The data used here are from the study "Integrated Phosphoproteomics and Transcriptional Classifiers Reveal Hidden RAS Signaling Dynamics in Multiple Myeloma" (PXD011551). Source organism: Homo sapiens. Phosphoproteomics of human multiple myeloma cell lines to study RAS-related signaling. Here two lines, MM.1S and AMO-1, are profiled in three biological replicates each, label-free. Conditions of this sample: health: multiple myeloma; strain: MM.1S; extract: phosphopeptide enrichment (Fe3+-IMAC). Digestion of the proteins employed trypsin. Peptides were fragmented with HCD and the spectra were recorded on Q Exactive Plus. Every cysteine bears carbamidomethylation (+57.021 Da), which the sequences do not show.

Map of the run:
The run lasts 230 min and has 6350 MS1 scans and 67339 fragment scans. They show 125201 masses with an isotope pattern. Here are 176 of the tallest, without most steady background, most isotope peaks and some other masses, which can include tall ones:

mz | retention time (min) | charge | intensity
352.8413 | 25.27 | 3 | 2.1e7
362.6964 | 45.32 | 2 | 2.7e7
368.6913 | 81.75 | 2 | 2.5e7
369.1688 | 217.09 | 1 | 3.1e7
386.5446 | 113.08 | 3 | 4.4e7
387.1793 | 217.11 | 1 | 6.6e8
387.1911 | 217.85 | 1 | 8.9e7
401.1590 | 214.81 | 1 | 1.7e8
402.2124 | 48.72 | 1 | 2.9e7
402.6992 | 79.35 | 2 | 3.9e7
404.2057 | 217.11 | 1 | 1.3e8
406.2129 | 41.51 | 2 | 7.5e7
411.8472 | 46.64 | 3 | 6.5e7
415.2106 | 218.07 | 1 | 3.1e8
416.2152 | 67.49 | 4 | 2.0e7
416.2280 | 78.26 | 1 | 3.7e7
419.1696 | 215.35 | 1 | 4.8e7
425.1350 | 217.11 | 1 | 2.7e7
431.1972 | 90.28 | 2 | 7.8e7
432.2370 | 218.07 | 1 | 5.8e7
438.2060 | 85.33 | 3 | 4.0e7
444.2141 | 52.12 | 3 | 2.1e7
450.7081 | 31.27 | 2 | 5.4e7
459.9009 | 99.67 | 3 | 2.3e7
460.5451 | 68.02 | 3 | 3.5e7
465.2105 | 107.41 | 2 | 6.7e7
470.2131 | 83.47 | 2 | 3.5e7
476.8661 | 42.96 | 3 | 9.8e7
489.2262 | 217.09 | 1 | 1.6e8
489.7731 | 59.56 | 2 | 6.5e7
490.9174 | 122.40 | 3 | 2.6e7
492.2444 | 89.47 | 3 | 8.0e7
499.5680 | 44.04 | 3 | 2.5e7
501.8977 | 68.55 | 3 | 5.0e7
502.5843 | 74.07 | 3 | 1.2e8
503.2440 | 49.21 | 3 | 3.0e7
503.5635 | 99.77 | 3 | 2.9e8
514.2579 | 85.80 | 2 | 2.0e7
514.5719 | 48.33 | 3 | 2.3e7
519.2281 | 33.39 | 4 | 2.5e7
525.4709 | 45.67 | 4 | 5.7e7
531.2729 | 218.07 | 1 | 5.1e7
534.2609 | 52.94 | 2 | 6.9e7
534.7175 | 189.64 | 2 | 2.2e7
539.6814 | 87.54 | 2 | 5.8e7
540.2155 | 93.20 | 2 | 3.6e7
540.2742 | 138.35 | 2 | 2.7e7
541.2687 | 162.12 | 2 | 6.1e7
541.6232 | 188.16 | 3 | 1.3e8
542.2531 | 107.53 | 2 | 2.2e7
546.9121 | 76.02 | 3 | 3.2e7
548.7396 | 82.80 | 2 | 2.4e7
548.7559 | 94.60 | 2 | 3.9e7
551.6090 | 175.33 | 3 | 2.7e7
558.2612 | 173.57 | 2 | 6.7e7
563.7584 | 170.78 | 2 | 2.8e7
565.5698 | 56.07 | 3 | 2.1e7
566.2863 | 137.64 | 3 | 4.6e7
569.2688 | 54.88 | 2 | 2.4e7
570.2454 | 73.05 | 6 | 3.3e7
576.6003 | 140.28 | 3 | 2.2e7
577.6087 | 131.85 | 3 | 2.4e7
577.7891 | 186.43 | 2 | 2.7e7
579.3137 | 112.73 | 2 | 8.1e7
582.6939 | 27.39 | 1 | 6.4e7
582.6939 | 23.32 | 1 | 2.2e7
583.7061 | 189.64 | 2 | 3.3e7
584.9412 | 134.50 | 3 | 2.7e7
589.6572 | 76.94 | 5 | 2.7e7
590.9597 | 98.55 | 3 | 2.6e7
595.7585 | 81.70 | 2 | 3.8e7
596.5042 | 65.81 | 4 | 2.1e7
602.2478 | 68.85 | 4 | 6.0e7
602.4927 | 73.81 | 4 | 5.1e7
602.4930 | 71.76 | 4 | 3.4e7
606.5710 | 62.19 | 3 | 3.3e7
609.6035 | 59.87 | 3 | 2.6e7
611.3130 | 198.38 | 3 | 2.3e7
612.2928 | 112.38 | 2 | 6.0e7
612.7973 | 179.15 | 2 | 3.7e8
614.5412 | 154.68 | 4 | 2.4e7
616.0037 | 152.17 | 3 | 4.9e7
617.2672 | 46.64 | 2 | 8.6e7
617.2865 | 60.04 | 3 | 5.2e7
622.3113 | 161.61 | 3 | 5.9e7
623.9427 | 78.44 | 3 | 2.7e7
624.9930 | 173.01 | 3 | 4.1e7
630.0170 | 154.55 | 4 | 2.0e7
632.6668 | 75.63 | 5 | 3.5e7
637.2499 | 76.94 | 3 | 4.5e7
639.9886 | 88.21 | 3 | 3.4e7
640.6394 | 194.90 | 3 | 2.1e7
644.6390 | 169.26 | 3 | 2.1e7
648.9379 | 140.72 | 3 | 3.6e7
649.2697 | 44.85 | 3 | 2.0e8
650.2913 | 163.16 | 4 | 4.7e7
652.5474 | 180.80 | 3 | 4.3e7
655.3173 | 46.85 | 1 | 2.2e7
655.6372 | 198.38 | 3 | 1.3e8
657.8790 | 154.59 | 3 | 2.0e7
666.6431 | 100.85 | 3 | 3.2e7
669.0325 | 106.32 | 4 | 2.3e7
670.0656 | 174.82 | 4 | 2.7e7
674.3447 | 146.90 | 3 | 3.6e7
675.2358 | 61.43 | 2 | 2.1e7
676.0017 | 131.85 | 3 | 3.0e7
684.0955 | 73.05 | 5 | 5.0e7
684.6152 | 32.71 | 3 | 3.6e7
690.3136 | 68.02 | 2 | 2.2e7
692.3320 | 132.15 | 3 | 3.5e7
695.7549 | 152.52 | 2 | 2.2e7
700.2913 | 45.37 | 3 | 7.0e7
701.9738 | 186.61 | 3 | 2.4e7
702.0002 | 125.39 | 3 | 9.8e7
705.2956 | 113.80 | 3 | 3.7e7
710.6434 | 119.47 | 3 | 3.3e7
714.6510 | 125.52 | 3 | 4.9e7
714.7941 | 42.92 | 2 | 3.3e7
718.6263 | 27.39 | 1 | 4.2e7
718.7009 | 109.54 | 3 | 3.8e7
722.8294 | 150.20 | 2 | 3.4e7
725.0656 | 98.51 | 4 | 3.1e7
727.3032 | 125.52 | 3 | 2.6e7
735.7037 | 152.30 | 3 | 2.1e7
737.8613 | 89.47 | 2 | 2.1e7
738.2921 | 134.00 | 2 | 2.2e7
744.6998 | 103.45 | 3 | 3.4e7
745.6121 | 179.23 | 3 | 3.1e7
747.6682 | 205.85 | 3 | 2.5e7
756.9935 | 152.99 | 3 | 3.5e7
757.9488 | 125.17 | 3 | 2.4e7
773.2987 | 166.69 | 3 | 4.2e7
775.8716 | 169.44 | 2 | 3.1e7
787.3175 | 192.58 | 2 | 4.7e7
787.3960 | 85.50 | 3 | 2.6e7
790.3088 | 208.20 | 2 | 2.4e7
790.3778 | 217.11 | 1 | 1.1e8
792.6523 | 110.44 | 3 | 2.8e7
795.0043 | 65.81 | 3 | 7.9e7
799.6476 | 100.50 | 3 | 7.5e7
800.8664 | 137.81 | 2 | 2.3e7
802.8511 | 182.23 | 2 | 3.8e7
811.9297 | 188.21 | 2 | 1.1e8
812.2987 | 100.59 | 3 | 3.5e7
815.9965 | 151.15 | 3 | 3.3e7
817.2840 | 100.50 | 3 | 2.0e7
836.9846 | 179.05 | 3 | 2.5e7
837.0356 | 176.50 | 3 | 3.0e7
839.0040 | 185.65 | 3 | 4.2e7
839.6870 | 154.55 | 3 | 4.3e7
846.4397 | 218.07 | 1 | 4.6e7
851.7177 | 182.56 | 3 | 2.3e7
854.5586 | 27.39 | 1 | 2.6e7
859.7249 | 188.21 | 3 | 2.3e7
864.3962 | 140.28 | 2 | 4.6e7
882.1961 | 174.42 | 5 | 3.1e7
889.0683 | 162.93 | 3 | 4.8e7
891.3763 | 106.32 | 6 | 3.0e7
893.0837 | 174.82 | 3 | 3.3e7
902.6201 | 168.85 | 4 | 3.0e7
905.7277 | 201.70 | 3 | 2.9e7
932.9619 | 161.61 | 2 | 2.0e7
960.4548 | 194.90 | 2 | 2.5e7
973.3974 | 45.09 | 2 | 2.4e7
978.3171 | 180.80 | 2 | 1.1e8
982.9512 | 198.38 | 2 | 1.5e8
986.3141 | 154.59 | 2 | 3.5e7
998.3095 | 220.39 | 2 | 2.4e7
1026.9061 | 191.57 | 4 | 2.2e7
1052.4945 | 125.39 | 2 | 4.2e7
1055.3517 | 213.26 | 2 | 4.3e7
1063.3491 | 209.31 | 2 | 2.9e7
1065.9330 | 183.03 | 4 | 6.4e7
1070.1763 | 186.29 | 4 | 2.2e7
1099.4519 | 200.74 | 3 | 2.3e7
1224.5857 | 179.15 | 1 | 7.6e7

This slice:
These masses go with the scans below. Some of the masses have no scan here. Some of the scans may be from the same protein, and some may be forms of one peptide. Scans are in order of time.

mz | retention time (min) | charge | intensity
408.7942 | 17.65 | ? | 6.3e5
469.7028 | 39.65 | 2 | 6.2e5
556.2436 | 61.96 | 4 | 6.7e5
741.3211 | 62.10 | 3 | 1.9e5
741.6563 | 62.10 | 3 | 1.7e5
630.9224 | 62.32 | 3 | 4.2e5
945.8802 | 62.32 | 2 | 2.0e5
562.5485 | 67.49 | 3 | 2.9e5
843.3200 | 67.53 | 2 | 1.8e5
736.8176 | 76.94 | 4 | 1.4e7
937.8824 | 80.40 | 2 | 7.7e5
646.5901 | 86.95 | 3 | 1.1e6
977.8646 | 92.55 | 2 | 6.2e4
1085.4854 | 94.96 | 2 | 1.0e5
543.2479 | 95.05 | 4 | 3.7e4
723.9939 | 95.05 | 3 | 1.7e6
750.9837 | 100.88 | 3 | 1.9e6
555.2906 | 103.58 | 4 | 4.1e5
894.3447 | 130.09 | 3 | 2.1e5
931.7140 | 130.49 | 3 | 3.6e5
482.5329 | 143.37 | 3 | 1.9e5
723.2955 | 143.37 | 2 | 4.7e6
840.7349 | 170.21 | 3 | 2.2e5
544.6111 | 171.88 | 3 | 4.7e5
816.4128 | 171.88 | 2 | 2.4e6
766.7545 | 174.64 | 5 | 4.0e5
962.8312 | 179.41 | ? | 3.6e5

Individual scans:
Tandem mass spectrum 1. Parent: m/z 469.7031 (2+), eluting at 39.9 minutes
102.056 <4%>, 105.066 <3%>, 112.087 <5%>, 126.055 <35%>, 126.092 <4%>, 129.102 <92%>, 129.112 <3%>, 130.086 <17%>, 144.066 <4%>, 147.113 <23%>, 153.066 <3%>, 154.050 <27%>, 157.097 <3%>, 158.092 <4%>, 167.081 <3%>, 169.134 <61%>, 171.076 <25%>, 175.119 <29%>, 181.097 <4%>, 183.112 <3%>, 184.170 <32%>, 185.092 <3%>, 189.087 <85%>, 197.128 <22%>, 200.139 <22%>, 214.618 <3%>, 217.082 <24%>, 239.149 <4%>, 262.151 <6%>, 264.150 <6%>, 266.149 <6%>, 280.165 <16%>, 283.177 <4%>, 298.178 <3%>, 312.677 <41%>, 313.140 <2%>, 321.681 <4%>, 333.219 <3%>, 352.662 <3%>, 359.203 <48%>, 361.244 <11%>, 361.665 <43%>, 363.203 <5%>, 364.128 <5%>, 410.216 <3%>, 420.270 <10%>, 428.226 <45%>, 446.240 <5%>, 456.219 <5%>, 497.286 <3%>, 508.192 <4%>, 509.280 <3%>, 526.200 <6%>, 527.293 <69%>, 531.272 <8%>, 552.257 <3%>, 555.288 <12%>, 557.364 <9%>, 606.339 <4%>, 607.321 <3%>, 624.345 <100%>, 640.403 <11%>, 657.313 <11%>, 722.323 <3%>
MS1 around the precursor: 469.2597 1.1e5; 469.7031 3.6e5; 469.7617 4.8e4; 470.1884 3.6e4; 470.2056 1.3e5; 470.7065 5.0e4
Sequence: SEPVS[+79.9663]PSR (99%)
What each peak is:
ion	m/z
y6-H3PO4	624.345
a2	189.087
y5-H3PO4	527.293
internal PV-CO	169.134
y3	359.203
y4-H3PO4	428.226
y6++	361.665
y6-H3PO4++	312.677
y1	175.119
b2	217.082
internal PV	197.128
y2	262.151
y4	526.200
y5-H3PO4++	264.150
immonium R-NH3	112.087
internal PVS[+79.9663]	364.128
immonium E	102.056
y1-NH3	158.092
y4-H2O	508.192
internal PS-CO	157.097
internal PS-H2O	167.081
internal PS	185.092
y6	722.323
y4-H3PO4++	214.618
y6-H2O++	352.662
y5++	313.140

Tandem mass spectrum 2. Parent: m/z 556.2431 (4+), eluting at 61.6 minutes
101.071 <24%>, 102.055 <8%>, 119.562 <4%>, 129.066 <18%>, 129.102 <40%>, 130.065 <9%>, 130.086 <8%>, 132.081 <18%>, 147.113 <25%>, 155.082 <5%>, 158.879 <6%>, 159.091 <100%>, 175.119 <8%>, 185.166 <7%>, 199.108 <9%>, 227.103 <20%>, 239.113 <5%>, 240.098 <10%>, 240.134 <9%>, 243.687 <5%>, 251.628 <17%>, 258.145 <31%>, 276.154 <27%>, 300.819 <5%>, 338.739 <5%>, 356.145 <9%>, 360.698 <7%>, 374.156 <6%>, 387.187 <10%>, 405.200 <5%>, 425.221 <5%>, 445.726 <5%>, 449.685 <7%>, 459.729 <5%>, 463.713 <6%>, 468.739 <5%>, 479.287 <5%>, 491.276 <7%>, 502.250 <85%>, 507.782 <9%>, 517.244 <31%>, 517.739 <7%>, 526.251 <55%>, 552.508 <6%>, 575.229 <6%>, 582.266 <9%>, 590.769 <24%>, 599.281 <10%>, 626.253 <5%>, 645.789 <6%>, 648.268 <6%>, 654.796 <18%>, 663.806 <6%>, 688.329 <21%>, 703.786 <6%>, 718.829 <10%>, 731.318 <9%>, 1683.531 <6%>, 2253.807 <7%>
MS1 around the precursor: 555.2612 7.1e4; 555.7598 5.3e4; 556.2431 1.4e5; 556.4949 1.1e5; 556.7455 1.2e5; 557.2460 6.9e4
Sequence: KRGHTAS[+79.9663]ESDEQQWPEEK (55%); alternatively KRGHT[+79.9663]ASESDEQQWPEEK (40%)
The site of the modification is ambiguous.
What each peak is (best match):
ion	m/z
immonium W	159.091
y4	502.250
b10-H3PO4++	526.251
y1-H2O	129.102
y2-H2O	258.145
y2	276.154
y1	147.113
b11-H3PO4++	590.769
immonium Q	101.071
y5	688.329
internal PE	227.103
b12-H3PO4++	654.796
y4++	251.628
y3-H2O	387.187
b13-H3PO4++	718.829
internal PE-CO	199.108
internal PEE	356.145
y1-NH3	130.086
immonium E	102.055
b7-H3PO4++	360.698
b12++	703.786
y7-H2O++	463.713
b10++	575.229
internal HT	239.113
b4	479.287
b8-H3PO4++	425.221
y3	405.200
b9-H3PO4++	468.739

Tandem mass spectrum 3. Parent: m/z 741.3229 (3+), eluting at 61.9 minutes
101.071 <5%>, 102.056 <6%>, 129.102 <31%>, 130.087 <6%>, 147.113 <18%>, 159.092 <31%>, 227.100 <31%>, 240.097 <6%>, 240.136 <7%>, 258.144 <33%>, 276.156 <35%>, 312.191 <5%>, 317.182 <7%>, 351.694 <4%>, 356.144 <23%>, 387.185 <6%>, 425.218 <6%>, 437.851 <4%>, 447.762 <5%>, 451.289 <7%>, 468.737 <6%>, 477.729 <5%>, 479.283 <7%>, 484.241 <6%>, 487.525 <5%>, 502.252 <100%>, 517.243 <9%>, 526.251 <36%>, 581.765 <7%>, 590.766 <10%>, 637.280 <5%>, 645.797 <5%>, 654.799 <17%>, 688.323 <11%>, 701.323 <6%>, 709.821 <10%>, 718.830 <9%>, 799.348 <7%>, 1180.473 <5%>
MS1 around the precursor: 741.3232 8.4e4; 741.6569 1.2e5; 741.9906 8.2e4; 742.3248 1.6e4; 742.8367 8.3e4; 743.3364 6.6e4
Sequence: KRGHT[+79.9663]ASESDEQQWPEEK (60%); alternatively KRGHTAS[+79.9663]ESDEQQWPEEK (25%); alternatively KRGHTASES[+79.9663]DEQQWPEEK (10%)
The site of the modification is ambiguous.
What each peak is (best match):
ion	m/z
y4	502.252
b10-H3PO4++	526.251
y2	276.156
y2-H2O	258.144
immonium W	159.092
y1-H2O	129.102
internal PE	227.100
internal PEE	356.144
y1	147.113
b12-H3PO4++	654.799
b11-H3PO4++	590.766
b13-H3PO4++	718.830
b4	479.283
a4	451.289
b6-H3PO4++	317.182
b9-H3PO4++	468.737
y3-H2O	387.185
y4-H2O	484.241
y1-NH3	130.087
b8-H3PO4++	425.218
immonium E	102.056
immonium Q	101.071

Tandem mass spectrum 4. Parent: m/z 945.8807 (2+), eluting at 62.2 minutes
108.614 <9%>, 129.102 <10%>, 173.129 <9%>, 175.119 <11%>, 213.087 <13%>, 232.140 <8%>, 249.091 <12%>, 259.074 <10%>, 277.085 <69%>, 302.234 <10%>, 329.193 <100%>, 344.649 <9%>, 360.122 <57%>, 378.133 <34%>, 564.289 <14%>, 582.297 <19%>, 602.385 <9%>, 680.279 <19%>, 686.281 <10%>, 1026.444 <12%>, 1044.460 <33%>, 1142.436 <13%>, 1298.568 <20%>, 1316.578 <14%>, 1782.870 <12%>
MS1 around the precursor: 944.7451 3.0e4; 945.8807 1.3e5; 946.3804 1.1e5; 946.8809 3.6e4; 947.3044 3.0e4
Sequence: M[+15.9949]ETVSNASSSSNPSS[+79.9663]PGR (85%)
What each peak is:
ion	m/z
y3	329.193
b2	277.085
b3-H2O	360.122
b3	378.133
y11-H3PO4	1044.460
y6	680.279
y6-H3PO4	582.297
y14-H3PO4	1316.578
b2-CH4SO	213.087
y11	1142.436
a2	249.091
y1	175.119
b2-H2O	259.074
y2	232.140

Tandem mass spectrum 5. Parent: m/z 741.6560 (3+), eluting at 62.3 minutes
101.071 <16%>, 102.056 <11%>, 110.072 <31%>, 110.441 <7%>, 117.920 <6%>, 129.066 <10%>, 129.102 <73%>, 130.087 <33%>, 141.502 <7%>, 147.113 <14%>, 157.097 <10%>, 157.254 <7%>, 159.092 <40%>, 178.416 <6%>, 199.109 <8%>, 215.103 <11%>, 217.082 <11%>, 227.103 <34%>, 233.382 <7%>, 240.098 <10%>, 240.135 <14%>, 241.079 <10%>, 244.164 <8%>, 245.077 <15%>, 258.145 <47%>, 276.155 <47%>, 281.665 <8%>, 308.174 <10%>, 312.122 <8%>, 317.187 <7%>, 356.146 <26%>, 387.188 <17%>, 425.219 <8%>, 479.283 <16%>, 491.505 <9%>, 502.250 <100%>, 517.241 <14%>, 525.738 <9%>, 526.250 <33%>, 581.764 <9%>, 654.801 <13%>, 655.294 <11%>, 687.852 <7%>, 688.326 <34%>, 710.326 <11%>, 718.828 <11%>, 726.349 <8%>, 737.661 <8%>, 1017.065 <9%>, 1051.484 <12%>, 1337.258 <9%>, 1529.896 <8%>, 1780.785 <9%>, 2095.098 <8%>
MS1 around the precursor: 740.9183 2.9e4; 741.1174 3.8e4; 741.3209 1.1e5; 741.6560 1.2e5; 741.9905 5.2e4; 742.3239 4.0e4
Sequence: KRGHT[+79.9663]ASESDEQQWPEEK picked at isotope +1 (85%); alternatively KRGHTAS[+79.9663]ESDEQQWPEEK picked at isotope +1 (10%)
The site of the modification is ambiguous.
What each peak is (best match):
ion	m/z
y4	502.250
y1-H2O	129.102
y2-H2O	258.145
y2	276.155
immonium W	159.092
internal PE	227.103
y5	688.326
y1-NH3	130.087
b10-H3PO4++	526.250
immonium H	110.072
internal PEE	356.146
y3-H2O	387.188
b4	479.283
immonium Q	101.071
internal DE	245.077
y1	147.113
b12-H3PO4++	654.801
b10-H3PO4	1051.484
b13-H3PO4++	718.828
immonium E	102.056
internal SE	217.082
b8-H3PO4++	425.219
b5-H3PO4++	281.665
internal PE-CO	199.109

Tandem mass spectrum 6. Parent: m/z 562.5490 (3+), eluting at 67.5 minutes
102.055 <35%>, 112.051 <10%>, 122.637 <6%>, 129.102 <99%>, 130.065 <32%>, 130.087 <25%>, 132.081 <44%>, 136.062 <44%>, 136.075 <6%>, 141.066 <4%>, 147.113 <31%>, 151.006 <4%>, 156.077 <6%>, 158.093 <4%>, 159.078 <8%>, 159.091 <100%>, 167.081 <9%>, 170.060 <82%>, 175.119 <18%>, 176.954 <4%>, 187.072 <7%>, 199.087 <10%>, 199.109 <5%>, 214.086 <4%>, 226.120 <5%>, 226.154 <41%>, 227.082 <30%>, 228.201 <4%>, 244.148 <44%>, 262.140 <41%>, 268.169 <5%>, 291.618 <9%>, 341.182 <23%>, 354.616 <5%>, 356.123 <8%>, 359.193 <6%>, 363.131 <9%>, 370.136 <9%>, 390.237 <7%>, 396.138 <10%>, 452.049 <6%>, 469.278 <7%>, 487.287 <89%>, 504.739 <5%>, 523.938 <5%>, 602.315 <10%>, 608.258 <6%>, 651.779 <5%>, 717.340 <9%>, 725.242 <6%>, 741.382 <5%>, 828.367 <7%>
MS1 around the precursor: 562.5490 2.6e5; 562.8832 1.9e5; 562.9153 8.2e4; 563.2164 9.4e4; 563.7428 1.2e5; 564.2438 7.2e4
Sequence: WGEAS[+79.9663]NDEDDPKDK (99%)
What each peak is:
ion	m/z
immonium W	159.091
y1-H2O	129.102
y4	487.287
y4++	244.148
y2	262.140
immonium E	102.055
y1	147.113
y1-NH3	130.087
internal DPK	341.182
y5	602.315
y6	717.340
y3	390.237
y4-H2O	469.278
y7-H2O	828.367
y11-H3PO4++	608.258

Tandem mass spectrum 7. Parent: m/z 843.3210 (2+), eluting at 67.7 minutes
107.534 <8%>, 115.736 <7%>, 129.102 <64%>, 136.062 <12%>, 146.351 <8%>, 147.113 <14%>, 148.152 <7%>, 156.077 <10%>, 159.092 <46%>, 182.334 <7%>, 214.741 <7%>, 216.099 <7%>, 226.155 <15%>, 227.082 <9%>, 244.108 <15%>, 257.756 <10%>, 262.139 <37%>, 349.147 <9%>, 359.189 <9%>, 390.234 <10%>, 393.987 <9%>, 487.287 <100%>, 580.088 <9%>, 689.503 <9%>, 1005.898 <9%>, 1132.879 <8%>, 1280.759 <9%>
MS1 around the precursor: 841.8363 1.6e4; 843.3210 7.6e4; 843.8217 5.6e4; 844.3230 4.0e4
Same neutral mass as scan 6, in a different charge state and at about the same time. Recurring here: scan 6's y1, y2, y3 and y4.
Sequence: WGEAS[+79.9663]NDEDDPKDK (90%)
What each peak is:
ion	m/z
y4	487.287
y1-H2O	129.102
immonium W	159.092
y2	262.139
b2	244.108
internal PK	226.155
y1	147.113
y3	390.234

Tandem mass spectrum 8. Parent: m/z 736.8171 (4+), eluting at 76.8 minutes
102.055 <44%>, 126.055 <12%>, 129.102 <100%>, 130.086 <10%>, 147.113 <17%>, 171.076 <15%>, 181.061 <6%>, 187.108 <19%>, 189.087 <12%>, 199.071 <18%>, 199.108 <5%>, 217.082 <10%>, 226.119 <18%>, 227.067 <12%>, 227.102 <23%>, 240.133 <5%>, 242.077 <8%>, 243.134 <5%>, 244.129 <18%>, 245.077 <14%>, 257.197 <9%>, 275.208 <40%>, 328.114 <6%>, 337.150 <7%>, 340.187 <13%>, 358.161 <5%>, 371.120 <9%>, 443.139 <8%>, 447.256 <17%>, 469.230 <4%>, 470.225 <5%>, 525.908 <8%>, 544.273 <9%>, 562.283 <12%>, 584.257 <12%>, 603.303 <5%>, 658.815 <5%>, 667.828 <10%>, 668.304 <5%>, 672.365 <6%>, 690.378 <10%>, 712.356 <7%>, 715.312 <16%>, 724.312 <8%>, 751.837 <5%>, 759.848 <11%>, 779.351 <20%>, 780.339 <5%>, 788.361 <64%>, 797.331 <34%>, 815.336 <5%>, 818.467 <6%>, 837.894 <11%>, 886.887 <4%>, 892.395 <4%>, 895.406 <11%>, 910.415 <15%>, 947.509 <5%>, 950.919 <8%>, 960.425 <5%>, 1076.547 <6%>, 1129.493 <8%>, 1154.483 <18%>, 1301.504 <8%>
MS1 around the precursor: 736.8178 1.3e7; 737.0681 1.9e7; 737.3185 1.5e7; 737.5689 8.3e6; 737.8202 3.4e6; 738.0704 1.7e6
Sequence: not identified

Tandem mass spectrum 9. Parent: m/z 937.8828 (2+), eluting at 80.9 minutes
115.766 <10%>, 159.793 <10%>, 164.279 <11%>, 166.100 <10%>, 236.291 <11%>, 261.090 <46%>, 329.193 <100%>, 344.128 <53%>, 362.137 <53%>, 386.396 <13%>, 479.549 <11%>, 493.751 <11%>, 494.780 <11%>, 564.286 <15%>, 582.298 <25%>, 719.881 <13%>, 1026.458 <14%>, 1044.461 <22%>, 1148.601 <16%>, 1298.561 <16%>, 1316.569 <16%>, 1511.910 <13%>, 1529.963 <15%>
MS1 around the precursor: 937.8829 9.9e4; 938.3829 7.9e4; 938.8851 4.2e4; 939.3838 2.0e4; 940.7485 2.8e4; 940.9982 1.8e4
Against scan 4, this peptide measures about 16.00 Da lighter. The peaks in common include that scan's y3. Moved by the same mass: that scan's b2 to 261.090, b3 to 362.137.
Sequence: METVSNASSSSNPSS[+79.9663]PGR (75%); alternatively METVSNASSSSNPS[+79.9663]SPGR (10%)
The site of the modification is ambiguous.
What each peak is (best match):
ion	m/z
y3	329.193
b3-H2O	344.128
b3	362.137
b2	261.090
y6-H3PO4	582.298
y11-H3PO4	1044.461
y14-H3PO4	1316.569

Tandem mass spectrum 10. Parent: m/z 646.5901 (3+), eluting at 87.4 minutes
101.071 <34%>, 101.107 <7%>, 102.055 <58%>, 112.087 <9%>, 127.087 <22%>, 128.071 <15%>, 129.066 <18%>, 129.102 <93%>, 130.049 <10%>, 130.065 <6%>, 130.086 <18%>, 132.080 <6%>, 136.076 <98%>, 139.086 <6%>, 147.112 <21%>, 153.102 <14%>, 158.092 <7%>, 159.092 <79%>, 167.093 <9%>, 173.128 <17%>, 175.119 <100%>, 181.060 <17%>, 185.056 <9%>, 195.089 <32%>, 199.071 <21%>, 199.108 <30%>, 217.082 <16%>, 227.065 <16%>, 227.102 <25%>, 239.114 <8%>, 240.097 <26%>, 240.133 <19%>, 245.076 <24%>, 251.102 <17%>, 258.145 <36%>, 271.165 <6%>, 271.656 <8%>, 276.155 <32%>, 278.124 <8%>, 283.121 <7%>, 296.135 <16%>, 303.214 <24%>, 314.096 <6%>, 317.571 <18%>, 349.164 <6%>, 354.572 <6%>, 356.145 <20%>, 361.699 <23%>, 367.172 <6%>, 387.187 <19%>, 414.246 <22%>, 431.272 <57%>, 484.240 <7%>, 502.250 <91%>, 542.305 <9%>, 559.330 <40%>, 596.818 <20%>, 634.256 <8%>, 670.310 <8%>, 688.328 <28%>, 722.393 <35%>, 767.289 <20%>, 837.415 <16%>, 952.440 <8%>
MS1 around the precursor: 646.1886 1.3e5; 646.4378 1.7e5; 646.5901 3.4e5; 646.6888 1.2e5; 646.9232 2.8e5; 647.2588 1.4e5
Sequence: GHTAS[+79.9663]ESDEQQWPEEK (70%); alternatively GHTASES[+79.9663]DEQQWPEEK (25%)
The site of the modification is ambiguous.
What each peak is (best match):
ion	m/z
y1-H2O	129.102
y4	502.250
immonium W	159.092
immonium E	102.055
y2-H2O	258.145
immonium Q	101.071
b2	195.089
y2	276.155
y5	688.328
y1	147.112
internal PEE	356.145
b13++	767.289
y3-H2O	387.187
y1-NH3	130.086
b3	296.135
a2	167.093
b3-H2O	278.124
y4-H2O	484.240
b6-H3PO4++	283.121
immonium K	101.107
b4-H2O	349.164
b4	367.172

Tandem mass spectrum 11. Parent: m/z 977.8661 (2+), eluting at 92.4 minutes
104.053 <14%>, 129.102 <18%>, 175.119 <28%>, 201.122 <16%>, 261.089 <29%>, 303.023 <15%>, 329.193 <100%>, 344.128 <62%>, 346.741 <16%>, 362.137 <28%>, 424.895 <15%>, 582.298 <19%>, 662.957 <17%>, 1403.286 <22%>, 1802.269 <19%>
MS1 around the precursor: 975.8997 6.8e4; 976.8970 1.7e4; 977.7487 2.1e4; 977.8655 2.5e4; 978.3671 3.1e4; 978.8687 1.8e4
Sequence: METVS[+79.9663]NASSSSNPSS[+79.9663]PGR (20%); alternatively METVSNAS[+79.9663]SSSNPSS[+79.9663]PGR (20%); alternatively METVSNASS[+79.9663]SSNPSS[+79.9663]PGR (15%); alternatively METVSNASSS[+79.9663]SNPSS[+79.9663]PGR (15%)
The site of the modification is ambiguous.
What each peak is (best match):
ion	m/z
y3	329.193
b3-H2O	344.128
b2	261.089
b3	362.137
y1	175.119
y6-H3PO4	582.298
internal TV	201.122
immonium M	104.053

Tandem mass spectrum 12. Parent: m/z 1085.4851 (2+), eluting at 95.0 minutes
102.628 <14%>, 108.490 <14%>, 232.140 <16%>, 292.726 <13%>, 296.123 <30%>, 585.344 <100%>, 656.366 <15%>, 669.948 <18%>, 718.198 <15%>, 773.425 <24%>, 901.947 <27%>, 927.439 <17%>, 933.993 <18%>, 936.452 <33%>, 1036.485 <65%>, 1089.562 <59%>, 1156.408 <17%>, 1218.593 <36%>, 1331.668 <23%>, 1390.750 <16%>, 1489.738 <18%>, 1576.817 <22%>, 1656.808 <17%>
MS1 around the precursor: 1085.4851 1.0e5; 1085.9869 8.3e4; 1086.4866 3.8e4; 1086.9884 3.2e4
Sequence: AES[+79.9663]PESSAIESTQSTPQKGR (95%)
What each peak is:
ion	m/z
y5	585.344
precursor-H3PO4++	1036.485
y10	1089.562
y11	1218.593
y18-H3PO4++	936.452
y17++	901.947
y7	773.425
y14	1489.738
y2	232.140

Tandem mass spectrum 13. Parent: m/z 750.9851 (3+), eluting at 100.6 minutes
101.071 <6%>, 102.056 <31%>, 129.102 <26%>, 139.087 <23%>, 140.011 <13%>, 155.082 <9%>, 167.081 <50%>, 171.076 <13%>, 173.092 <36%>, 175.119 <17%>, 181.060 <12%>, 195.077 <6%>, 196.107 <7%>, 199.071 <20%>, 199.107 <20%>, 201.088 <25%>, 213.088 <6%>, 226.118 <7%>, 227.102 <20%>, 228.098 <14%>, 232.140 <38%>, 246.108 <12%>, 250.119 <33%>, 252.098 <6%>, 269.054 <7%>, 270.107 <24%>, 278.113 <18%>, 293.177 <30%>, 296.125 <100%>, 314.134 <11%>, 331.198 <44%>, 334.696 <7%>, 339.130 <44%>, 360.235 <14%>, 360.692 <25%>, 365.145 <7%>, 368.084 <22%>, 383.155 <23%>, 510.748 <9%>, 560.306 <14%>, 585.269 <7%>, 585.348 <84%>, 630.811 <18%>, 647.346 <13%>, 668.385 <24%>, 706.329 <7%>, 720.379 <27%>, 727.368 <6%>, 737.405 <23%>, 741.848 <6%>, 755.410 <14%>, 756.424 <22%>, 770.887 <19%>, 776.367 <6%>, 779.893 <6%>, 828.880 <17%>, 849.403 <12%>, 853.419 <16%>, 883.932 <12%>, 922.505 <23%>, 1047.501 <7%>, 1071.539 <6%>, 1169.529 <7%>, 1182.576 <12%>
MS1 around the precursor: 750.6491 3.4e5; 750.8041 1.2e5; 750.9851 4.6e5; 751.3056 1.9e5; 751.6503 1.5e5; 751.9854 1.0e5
Sequence: AES[+79.9663]PESSAIESTQST[+79.9663]PQKGR picked at isotope +1 (95%)
What each peak is:
ion	m/z
internal PES-H2O	296.125
y5	585.348
y2	232.140
a2	173.092
immonium E	102.056
y5++	293.177
b2	201.088
y6-H3PO4	668.385
b3-H3PO4	270.107
b3	368.084
y15++	828.880
y1	175.119
y3	360.235
y7-H3PO4	755.410
internal SSA-H2O	228.098
internal SSA	246.108
internal PES	314.134
y10	1169.529
y12++	706.329
y6-H3PO4++	334.696
y10++	585.269
y10-H3PO4	1071.539
y15-H3PO4++	779.893
immonium Q	101.071
y14-H2O++	776.367
y13++	741.848

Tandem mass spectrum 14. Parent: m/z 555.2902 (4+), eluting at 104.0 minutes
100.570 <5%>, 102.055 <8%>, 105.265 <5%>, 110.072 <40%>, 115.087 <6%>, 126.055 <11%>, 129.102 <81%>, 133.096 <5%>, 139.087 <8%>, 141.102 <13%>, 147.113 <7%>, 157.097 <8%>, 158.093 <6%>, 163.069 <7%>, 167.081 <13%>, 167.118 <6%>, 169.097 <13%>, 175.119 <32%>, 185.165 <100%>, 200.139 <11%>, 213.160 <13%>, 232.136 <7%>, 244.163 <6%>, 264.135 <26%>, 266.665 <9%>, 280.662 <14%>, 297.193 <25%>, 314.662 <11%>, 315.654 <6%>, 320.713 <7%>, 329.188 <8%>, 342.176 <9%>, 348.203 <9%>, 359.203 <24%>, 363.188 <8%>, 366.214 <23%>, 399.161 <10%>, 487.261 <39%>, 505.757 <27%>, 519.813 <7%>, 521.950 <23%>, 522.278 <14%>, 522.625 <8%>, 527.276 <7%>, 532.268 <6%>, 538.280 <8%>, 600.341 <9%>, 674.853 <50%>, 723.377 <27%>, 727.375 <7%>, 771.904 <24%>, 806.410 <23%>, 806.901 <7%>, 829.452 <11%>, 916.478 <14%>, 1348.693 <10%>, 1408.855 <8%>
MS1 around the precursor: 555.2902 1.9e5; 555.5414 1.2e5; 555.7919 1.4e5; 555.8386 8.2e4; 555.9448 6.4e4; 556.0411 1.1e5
Sequence: VIPAKS[+79.9663]PPPPTHSTQLGAPSR (99%)
What each peak is:
ion	m/z
a2	185.165
y13++	674.853
immonium H	110.072
y5	487.261
y1	175.119
y14++	723.377
internal PAK	297.193
y3	359.203
y15++	771.904
y16-H3PO4++	806.410
y9	916.478
b2	213.160
internal PA-CO	141.102
internal PA	169.097
internal AK	200.139
y8	829.452
y13	1348.693
y6	600.341
y3-NH3	342.176
y10++	527.276
y1-NH3	158.093

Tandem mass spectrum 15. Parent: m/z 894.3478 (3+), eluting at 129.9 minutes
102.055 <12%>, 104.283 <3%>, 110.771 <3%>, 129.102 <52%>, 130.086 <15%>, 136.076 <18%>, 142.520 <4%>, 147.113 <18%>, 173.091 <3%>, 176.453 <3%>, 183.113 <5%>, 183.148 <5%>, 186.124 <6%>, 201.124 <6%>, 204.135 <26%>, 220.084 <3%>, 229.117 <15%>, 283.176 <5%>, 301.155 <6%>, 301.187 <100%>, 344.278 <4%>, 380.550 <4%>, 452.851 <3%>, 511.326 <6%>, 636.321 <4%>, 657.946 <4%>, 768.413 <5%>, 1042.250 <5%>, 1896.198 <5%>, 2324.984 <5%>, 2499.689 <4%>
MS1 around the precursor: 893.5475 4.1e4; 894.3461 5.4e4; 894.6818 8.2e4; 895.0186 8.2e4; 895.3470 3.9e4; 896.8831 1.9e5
Sequence: LDSSEM[+15.9949]DHSENEDYTM[+15.9949]SS[+79.9663]PLPGK (35%); alternatively LDSSEM[+15.9949]DHSENEDYTM[+15.9949]S[+79.9663]SPLPGK (10%)
The site of the modification is ambiguous.
What each peak is (best match):
ion	m/z
y3	301.187
y1-H2O	129.102
y2	204.135
immonium Y	136.076
y1	147.113
y1-NH3	130.086
b2	229.117
immonium E	102.055
y5	511.326
y2-H2O	186.124
a2	201.124
y3-H2O	283.176

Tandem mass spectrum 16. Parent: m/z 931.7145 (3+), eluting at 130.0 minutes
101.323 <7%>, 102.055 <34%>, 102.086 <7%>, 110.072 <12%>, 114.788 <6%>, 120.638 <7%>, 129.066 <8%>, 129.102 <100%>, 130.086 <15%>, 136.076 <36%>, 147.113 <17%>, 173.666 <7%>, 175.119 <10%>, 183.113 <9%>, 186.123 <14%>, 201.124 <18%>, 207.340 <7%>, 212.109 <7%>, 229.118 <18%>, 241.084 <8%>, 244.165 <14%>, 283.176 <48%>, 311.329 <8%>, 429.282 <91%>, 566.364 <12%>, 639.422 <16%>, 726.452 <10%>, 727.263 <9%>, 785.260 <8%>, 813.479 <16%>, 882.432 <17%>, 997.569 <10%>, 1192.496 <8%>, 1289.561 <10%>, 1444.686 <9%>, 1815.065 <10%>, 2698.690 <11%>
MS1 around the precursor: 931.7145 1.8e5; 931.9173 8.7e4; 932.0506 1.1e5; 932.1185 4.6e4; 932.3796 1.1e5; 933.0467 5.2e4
Sequence: LDSSEMDHS[+79.9663]ENEDYTM[+15.9949]SSPLPGKK (25%); alternatively LDSS[+79.9663]EMDHSENEDYTM[+15.9949]SSPLPGKK (25%); alternatively LDS[+79.9663]SEMDHSENEDYTM[+15.9949]SSPLPGKK (20%); alternatively LDS[+79.9663]SEM[+15.9949]DHSENEDYTMSSPLPGKK (10%)
The site of the modification is ambiguous.
What each peak is (best match):
ion	m/z
y1-H2O	129.102
y4	429.282
internal PGK	283.176
immonium Y	136.076
immonium E	102.055
a2	201.124
b2	229.118
y1	147.113
y8	813.479
y6	639.422
y1-NH3	130.086
immonium H	110.072
y10-CH4SO	997.569
y7	726.452
b13++	785.260

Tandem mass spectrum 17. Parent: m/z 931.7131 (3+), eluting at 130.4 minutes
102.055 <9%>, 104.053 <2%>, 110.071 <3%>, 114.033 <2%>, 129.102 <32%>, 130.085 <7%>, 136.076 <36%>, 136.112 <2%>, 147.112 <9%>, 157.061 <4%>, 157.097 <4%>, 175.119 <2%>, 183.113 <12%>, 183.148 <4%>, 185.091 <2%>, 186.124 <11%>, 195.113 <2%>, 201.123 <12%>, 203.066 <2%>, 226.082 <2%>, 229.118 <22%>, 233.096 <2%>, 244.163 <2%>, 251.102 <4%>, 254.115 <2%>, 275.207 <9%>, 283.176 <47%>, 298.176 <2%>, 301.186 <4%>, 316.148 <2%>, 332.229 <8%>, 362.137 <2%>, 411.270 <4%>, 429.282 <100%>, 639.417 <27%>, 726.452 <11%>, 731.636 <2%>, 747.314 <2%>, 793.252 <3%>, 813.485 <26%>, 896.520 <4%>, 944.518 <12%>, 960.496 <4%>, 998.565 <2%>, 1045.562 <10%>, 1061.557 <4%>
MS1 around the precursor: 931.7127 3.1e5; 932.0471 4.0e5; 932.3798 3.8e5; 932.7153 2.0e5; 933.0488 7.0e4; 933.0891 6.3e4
Sequence: LDSS[+79.9663]EM[+15.9949]DHSENEDYTMSSPLPGKK (50%); alternatively LDSSEM[+15.9949]DHS[+79.9663]ENEDYTMSSPLPGKK (40%); alternatively LDS[+79.9663]SEM[+15.9949]DHSENEDYTMSSPLPGKK (5%)
The site of the modification is ambiguous.
What each peak is (best match):
ion	m/z
y4	429.282
internal PGK	283.176
immonium Y	136.076
y1-H2O	129.102
y6	639.417
y8	813.485
b2	229.118
y9	944.518
a2	201.123
y7	726.452
internal GK	186.124
y10	1045.562
y1	147.112
y2	275.207
immonium E	102.055
y3	332.229
y1-NH3	130.085
y4-H2O	411.270
internal SP-CO	157.097
b13++	793.252
immonium H	110.071
b3	316.148
internal TM	233.096
immonium M	104.053
internal SPL	298.176
internal SP	185.091
internal DS	203.066

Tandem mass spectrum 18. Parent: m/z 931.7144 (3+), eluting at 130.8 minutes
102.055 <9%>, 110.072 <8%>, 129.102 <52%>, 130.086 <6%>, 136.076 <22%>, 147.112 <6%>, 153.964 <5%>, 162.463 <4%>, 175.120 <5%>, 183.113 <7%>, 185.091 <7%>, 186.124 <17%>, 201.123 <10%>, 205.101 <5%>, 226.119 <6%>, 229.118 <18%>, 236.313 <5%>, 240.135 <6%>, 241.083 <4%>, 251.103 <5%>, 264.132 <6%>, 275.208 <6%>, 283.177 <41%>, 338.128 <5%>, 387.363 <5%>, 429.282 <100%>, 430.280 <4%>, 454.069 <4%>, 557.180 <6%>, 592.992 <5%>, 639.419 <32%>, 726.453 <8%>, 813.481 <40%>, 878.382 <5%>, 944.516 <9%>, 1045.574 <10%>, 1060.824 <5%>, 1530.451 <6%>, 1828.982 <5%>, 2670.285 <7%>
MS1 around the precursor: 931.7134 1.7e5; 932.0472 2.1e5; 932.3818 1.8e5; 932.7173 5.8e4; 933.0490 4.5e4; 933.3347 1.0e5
Sequence: LDSS[+79.9663]EM[+15.9949]DHSENEDYTMSSPLPGKK (30%); alternatively LDS[+79.9663]SEM[+15.9949]DHSENEDYTMSSPLPGKK (30%); alternatively LDSSEM[+15.9949]DHS[+79.9663]ENEDYTMSSPLPGKK (25%)
The site of the modification is ambiguous.
What each peak is (best match):
ion	m/z
y4	429.282
y1-H2O	129.102
internal PGK	283.177
y8	813.481
y6	639.419
immonium Y	136.076
b2	229.118
internal GK	186.124
a2	201.123
y10	1045.574
y9	944.516
immonium E	102.055
y7	726.453
immonium H	110.072
internal SP	185.091
y1	147.112
y1-NH3	130.086
y2	275.208

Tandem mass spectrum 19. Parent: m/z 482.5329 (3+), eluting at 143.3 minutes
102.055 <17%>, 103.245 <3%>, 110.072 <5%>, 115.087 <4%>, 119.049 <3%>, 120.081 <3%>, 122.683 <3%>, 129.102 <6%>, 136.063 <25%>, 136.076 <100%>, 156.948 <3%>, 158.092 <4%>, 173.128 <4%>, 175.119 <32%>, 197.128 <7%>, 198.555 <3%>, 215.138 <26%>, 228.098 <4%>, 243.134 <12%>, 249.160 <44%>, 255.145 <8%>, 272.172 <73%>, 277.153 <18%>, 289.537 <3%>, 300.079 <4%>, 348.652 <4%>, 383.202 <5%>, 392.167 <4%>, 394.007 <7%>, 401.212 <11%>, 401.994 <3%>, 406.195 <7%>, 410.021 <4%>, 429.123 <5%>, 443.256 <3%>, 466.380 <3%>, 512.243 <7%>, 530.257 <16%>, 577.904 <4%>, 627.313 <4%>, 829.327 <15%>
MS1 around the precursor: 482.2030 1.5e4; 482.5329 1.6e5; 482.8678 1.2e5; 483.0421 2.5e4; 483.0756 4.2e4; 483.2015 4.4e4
Sequence: YIEIDS[+79.9663]DEEPR (99%)
What each peak is:
ion	m/z
immonium Y	136.076
y2	272.172
a2	249.160
y1	175.119
internal IE-CO	215.138
b2	277.153
immonium E	102.055
y4	530.257
y7-H3PO4	829.327
internal IE	243.134
y3	401.212
y2-NH3	255.145
y4-H2O	512.243
b3	406.195
y3-H2O	383.202
y1-NH3	158.092

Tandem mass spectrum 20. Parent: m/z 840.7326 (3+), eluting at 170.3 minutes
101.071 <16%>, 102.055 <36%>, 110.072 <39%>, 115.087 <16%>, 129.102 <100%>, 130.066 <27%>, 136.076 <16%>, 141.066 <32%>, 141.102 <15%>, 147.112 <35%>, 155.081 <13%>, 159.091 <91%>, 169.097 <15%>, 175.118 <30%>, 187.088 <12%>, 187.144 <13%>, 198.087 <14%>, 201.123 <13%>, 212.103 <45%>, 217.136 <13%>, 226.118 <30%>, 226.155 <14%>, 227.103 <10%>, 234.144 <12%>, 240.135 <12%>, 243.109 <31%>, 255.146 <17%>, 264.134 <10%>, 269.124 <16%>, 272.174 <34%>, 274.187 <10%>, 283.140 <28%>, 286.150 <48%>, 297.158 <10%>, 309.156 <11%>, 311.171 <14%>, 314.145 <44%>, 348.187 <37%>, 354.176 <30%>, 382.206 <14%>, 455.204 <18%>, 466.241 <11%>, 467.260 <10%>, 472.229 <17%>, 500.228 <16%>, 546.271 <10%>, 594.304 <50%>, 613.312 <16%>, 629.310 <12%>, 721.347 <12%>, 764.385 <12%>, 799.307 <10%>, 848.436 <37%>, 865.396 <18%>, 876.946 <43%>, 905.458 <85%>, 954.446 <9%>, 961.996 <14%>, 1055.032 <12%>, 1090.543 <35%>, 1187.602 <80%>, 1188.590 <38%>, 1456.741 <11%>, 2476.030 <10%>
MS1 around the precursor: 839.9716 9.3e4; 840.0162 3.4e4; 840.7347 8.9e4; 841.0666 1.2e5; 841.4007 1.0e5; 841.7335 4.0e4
Sequence: GGAGAWLGGPAASLS[+79.9663]PPKGSSASQGGSK (80%); alternatively GGAGAWLGGPAAS[+79.9663]LSPPKGSSASQGGSK (20%)
The site of the modification is ambiguous.
What each peak is (best match):
ion	m/z
y1-H2O	129.102
immonium W	159.091
y21-H3PO4++	905.458
y13	1187.602
y13++	594.304
a5	286.150
internal GGP	212.103
b5	314.145
y20-H3PO4++	876.946
y19-H3PO4++	848.436
y4	348.187
y12	1090.543
y1	147.112
b4	243.109
internal GPA	226.118
internal GGPA	283.140
y10	865.396
a6	472.229
b7	613.312
immonium Q	101.071
b6	500.228
internal PA	169.097
internal PA-CO	141.102
y22-H3PO4++	961.996
internal PK	226.155
internal GP	155.081
internal SL	201.123
y17-H3PO4++	764.385
y2	234.144
internal PAA	240.135
y23-H3PO4++	1055.032
y8	721.347
y16-H3PO4	1456.741
internal PPKGS	467.260
y21++	954.446

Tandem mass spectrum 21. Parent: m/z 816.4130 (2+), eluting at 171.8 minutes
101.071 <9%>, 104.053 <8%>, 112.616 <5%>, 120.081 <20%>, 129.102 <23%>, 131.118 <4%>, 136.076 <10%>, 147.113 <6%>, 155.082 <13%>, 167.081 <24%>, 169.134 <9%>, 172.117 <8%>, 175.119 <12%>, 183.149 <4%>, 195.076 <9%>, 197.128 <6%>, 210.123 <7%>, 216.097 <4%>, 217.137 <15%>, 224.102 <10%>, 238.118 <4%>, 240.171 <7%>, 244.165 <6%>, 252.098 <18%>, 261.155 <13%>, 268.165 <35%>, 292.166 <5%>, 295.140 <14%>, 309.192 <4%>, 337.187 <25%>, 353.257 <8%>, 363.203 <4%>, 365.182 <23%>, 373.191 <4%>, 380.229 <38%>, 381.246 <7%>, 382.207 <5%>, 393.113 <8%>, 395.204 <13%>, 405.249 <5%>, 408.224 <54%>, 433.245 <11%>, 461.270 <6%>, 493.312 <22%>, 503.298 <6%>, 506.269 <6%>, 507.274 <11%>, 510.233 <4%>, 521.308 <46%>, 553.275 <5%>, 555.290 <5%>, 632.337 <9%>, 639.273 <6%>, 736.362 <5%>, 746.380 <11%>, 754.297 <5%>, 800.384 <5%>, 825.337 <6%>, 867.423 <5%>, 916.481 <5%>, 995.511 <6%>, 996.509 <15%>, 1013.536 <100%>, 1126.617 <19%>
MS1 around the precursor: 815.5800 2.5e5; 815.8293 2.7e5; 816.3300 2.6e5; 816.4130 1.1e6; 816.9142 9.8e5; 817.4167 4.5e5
Sequence: AS[+79.9663]PGLLPVANGNSLNK (99%)
What each peak is:
ion	m/z
y10	1013.536
b5-H3PO4	408.224
b6-H3PO4	521.308
internal PGL	268.165
y1-H2O	129.102
y11	1126.617
y10-NH3	996.509
b4-H3PO4	295.140
y2	261.155
internal PG	155.082
y7	746.380
y10++	507.274
y6	632.337
internal PV-CO	169.134
b4	393.113
internal PGLL	381.246
y1	147.113
y4	461.270
internal PV	197.128
y10-H2O	995.511
y9	916.481
y8-NH3	800.384
internal PVAN	382.207
internal PVANGN	553.275
b3-H3PO4	238.118

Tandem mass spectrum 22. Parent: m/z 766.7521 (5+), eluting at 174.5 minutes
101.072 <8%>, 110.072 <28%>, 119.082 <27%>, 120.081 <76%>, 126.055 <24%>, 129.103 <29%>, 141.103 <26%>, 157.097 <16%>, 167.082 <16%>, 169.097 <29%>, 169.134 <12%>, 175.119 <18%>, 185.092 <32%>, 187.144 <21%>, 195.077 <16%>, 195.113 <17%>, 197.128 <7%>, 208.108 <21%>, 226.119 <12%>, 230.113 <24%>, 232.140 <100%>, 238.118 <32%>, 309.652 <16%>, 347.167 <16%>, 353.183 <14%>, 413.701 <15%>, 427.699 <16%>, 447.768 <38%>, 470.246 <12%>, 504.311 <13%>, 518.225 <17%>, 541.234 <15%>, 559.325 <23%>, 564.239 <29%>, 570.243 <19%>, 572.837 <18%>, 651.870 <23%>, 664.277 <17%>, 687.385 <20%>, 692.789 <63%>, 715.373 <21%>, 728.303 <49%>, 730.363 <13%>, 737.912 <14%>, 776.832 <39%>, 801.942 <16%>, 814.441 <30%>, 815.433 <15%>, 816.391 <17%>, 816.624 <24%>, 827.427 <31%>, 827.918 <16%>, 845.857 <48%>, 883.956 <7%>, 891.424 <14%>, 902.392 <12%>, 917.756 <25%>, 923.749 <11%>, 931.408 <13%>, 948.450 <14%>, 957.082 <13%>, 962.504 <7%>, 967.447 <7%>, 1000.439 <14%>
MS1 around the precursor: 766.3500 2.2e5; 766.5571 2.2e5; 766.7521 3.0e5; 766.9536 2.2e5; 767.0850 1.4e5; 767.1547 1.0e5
Sequence: SPAPPPPAVFPAARPEPGDGLSS[+79.9663]PAGGSYETGDRDDGR picked at isotope +2 (70%); alternatively SPAPPPPAVFPAARPEPGDGLS[+79.9663]SPAGGSYETGDRDDGR picked at isotope +2 (20%)
The site of the modification is ambiguous.
What each peak is (best match):
ion	m/z
y2	232.140
immonium F	120.081
y13++	692.789
y14++	728.303
y15++	776.832
b2	185.092
b3-H2O	238.118
b9	814.441
internal PPPPAV	559.325
b8	715.373
a8	687.385
y1	175.119
y15+++	518.225
y12++	664.277
y3	347.167
b2-H2O	167.082
a2	157.097
y5++	309.652
b4	353.183
internal PAG	226.119

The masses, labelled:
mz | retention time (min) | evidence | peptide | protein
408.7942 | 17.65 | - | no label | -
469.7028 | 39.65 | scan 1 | SEPVS[+79.9663]PSR | MEF2D
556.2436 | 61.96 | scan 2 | KRGHTAS[+79.9663]ESDEQQWPEEK (site uncertain) | PDS5B
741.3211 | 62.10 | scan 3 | KRGHT[+79.9663]ASESDEQQWPEEK (site uncertain) | PDS5B
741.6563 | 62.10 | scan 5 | KRGHT[+79.9663]ASESDEQQWPEEK picked at isotope +1 (site uncertain) | PDS5B
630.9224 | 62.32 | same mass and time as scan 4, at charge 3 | M[+15.9949]ETVSNASSSSNPSS[+79.9663]PGR | PDS5B
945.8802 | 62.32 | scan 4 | M[+15.9949]ETVSNASSSSNPSS[+79.9663]PGR | PDS5B
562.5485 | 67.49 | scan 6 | WGEAS[+79.9663]NDEDDPKDK | SNAPC4
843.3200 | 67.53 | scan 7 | WGEAS[+79.9663]NDEDDPKDK | SNAPC4
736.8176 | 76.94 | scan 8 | no label | -
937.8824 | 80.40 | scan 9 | METVSNASSSSNPSS[+79.9663]PGR (site uncertain) | PDS5B
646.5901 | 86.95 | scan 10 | GHTAS[+79.9663]ESDEQQWPEEK (site uncertain) | PDS5B
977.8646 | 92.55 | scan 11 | METVS[+79.9663]NASSSSNPSS[+79.9663]PGR (only a guess) | PDS5B, if the peptide is right
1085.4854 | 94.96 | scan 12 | AES[+79.9663]PESSAIESTQSTPQKGR | PDS5B
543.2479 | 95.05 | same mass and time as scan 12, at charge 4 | AES[+79.9663]PESSAIESTQSTPQKGR | PDS5B
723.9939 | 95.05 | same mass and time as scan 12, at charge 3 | AES[+79.9663]PESSAIESTQSTPQKGR | PDS5B
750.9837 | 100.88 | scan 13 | AES[+79.9663]PESSAIESTQST[+79.9663]PQKGR picked at isotope +1 | PDS5B
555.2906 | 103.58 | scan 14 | VIPAKS[+79.9663]PPPPTHSTQLGAPSR | MEF2D
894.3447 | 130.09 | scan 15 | LDSSEM[+15.9949]DHSENEDYTM[+15.9949]SS[+79.9663]PLPGK (only a guess) | PDS5B, if the peptide is right
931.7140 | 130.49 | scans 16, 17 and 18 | LDSS[+79.9663]EM[+15.9949]DHSENEDYTMSSPLPGKK (site uncertain) | PDS5B
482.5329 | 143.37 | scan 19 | YIEIDS[+79.9663]DEEPR | SDAD1
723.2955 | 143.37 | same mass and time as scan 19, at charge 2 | YIEIDS[+79.9663]DEEPR | SDAD1
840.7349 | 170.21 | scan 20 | GGAGAWLGGPAASLS[+79.9663]PPKGSSASQGGSK (site uncertain) | SNAPC4
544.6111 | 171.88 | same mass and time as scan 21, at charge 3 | AS[+79.9663]PGLLPVANGNSLNK | MEF2D
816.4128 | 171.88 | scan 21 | AS[+79.9663]PGLLPVANGNSLNK | MEF2D
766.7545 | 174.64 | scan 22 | SPAPPPPAVFPAARPEPGDGLSS[+79.9663]PAGGSYETGDRDDGR picked at isotope +2 (site uncertain) | MEF2D
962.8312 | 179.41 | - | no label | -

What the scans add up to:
- Scans 1, 14, 21 and 22: 4 peptides of Myocyte-specific enhancer factor 2D (MEF2D, Q14814). These scans cover residues 230-266, 440-447 and 450-487 of its 521 residues.
- Scans 2, 3, 4, 5, 9, 10, 12, 13, 17 and 18: 5 peptides of Sister chromatid cohesion protein PDS5 homolog B (PDS5B, Q9NTI5). These scans cover residues 1152-1169, 1174-1197, 1251-1268 and 1356-1375 of its 1447 residues. Scans 11, 15 and 16 may belong here too.
- Scans 6, 7 and 20: 2 peptides of snRNA-activating protein complex subunit 4 (SNAPC4, Q5SXM2). These scans cover residues 64-77 and 585-612 of its 1469 residues.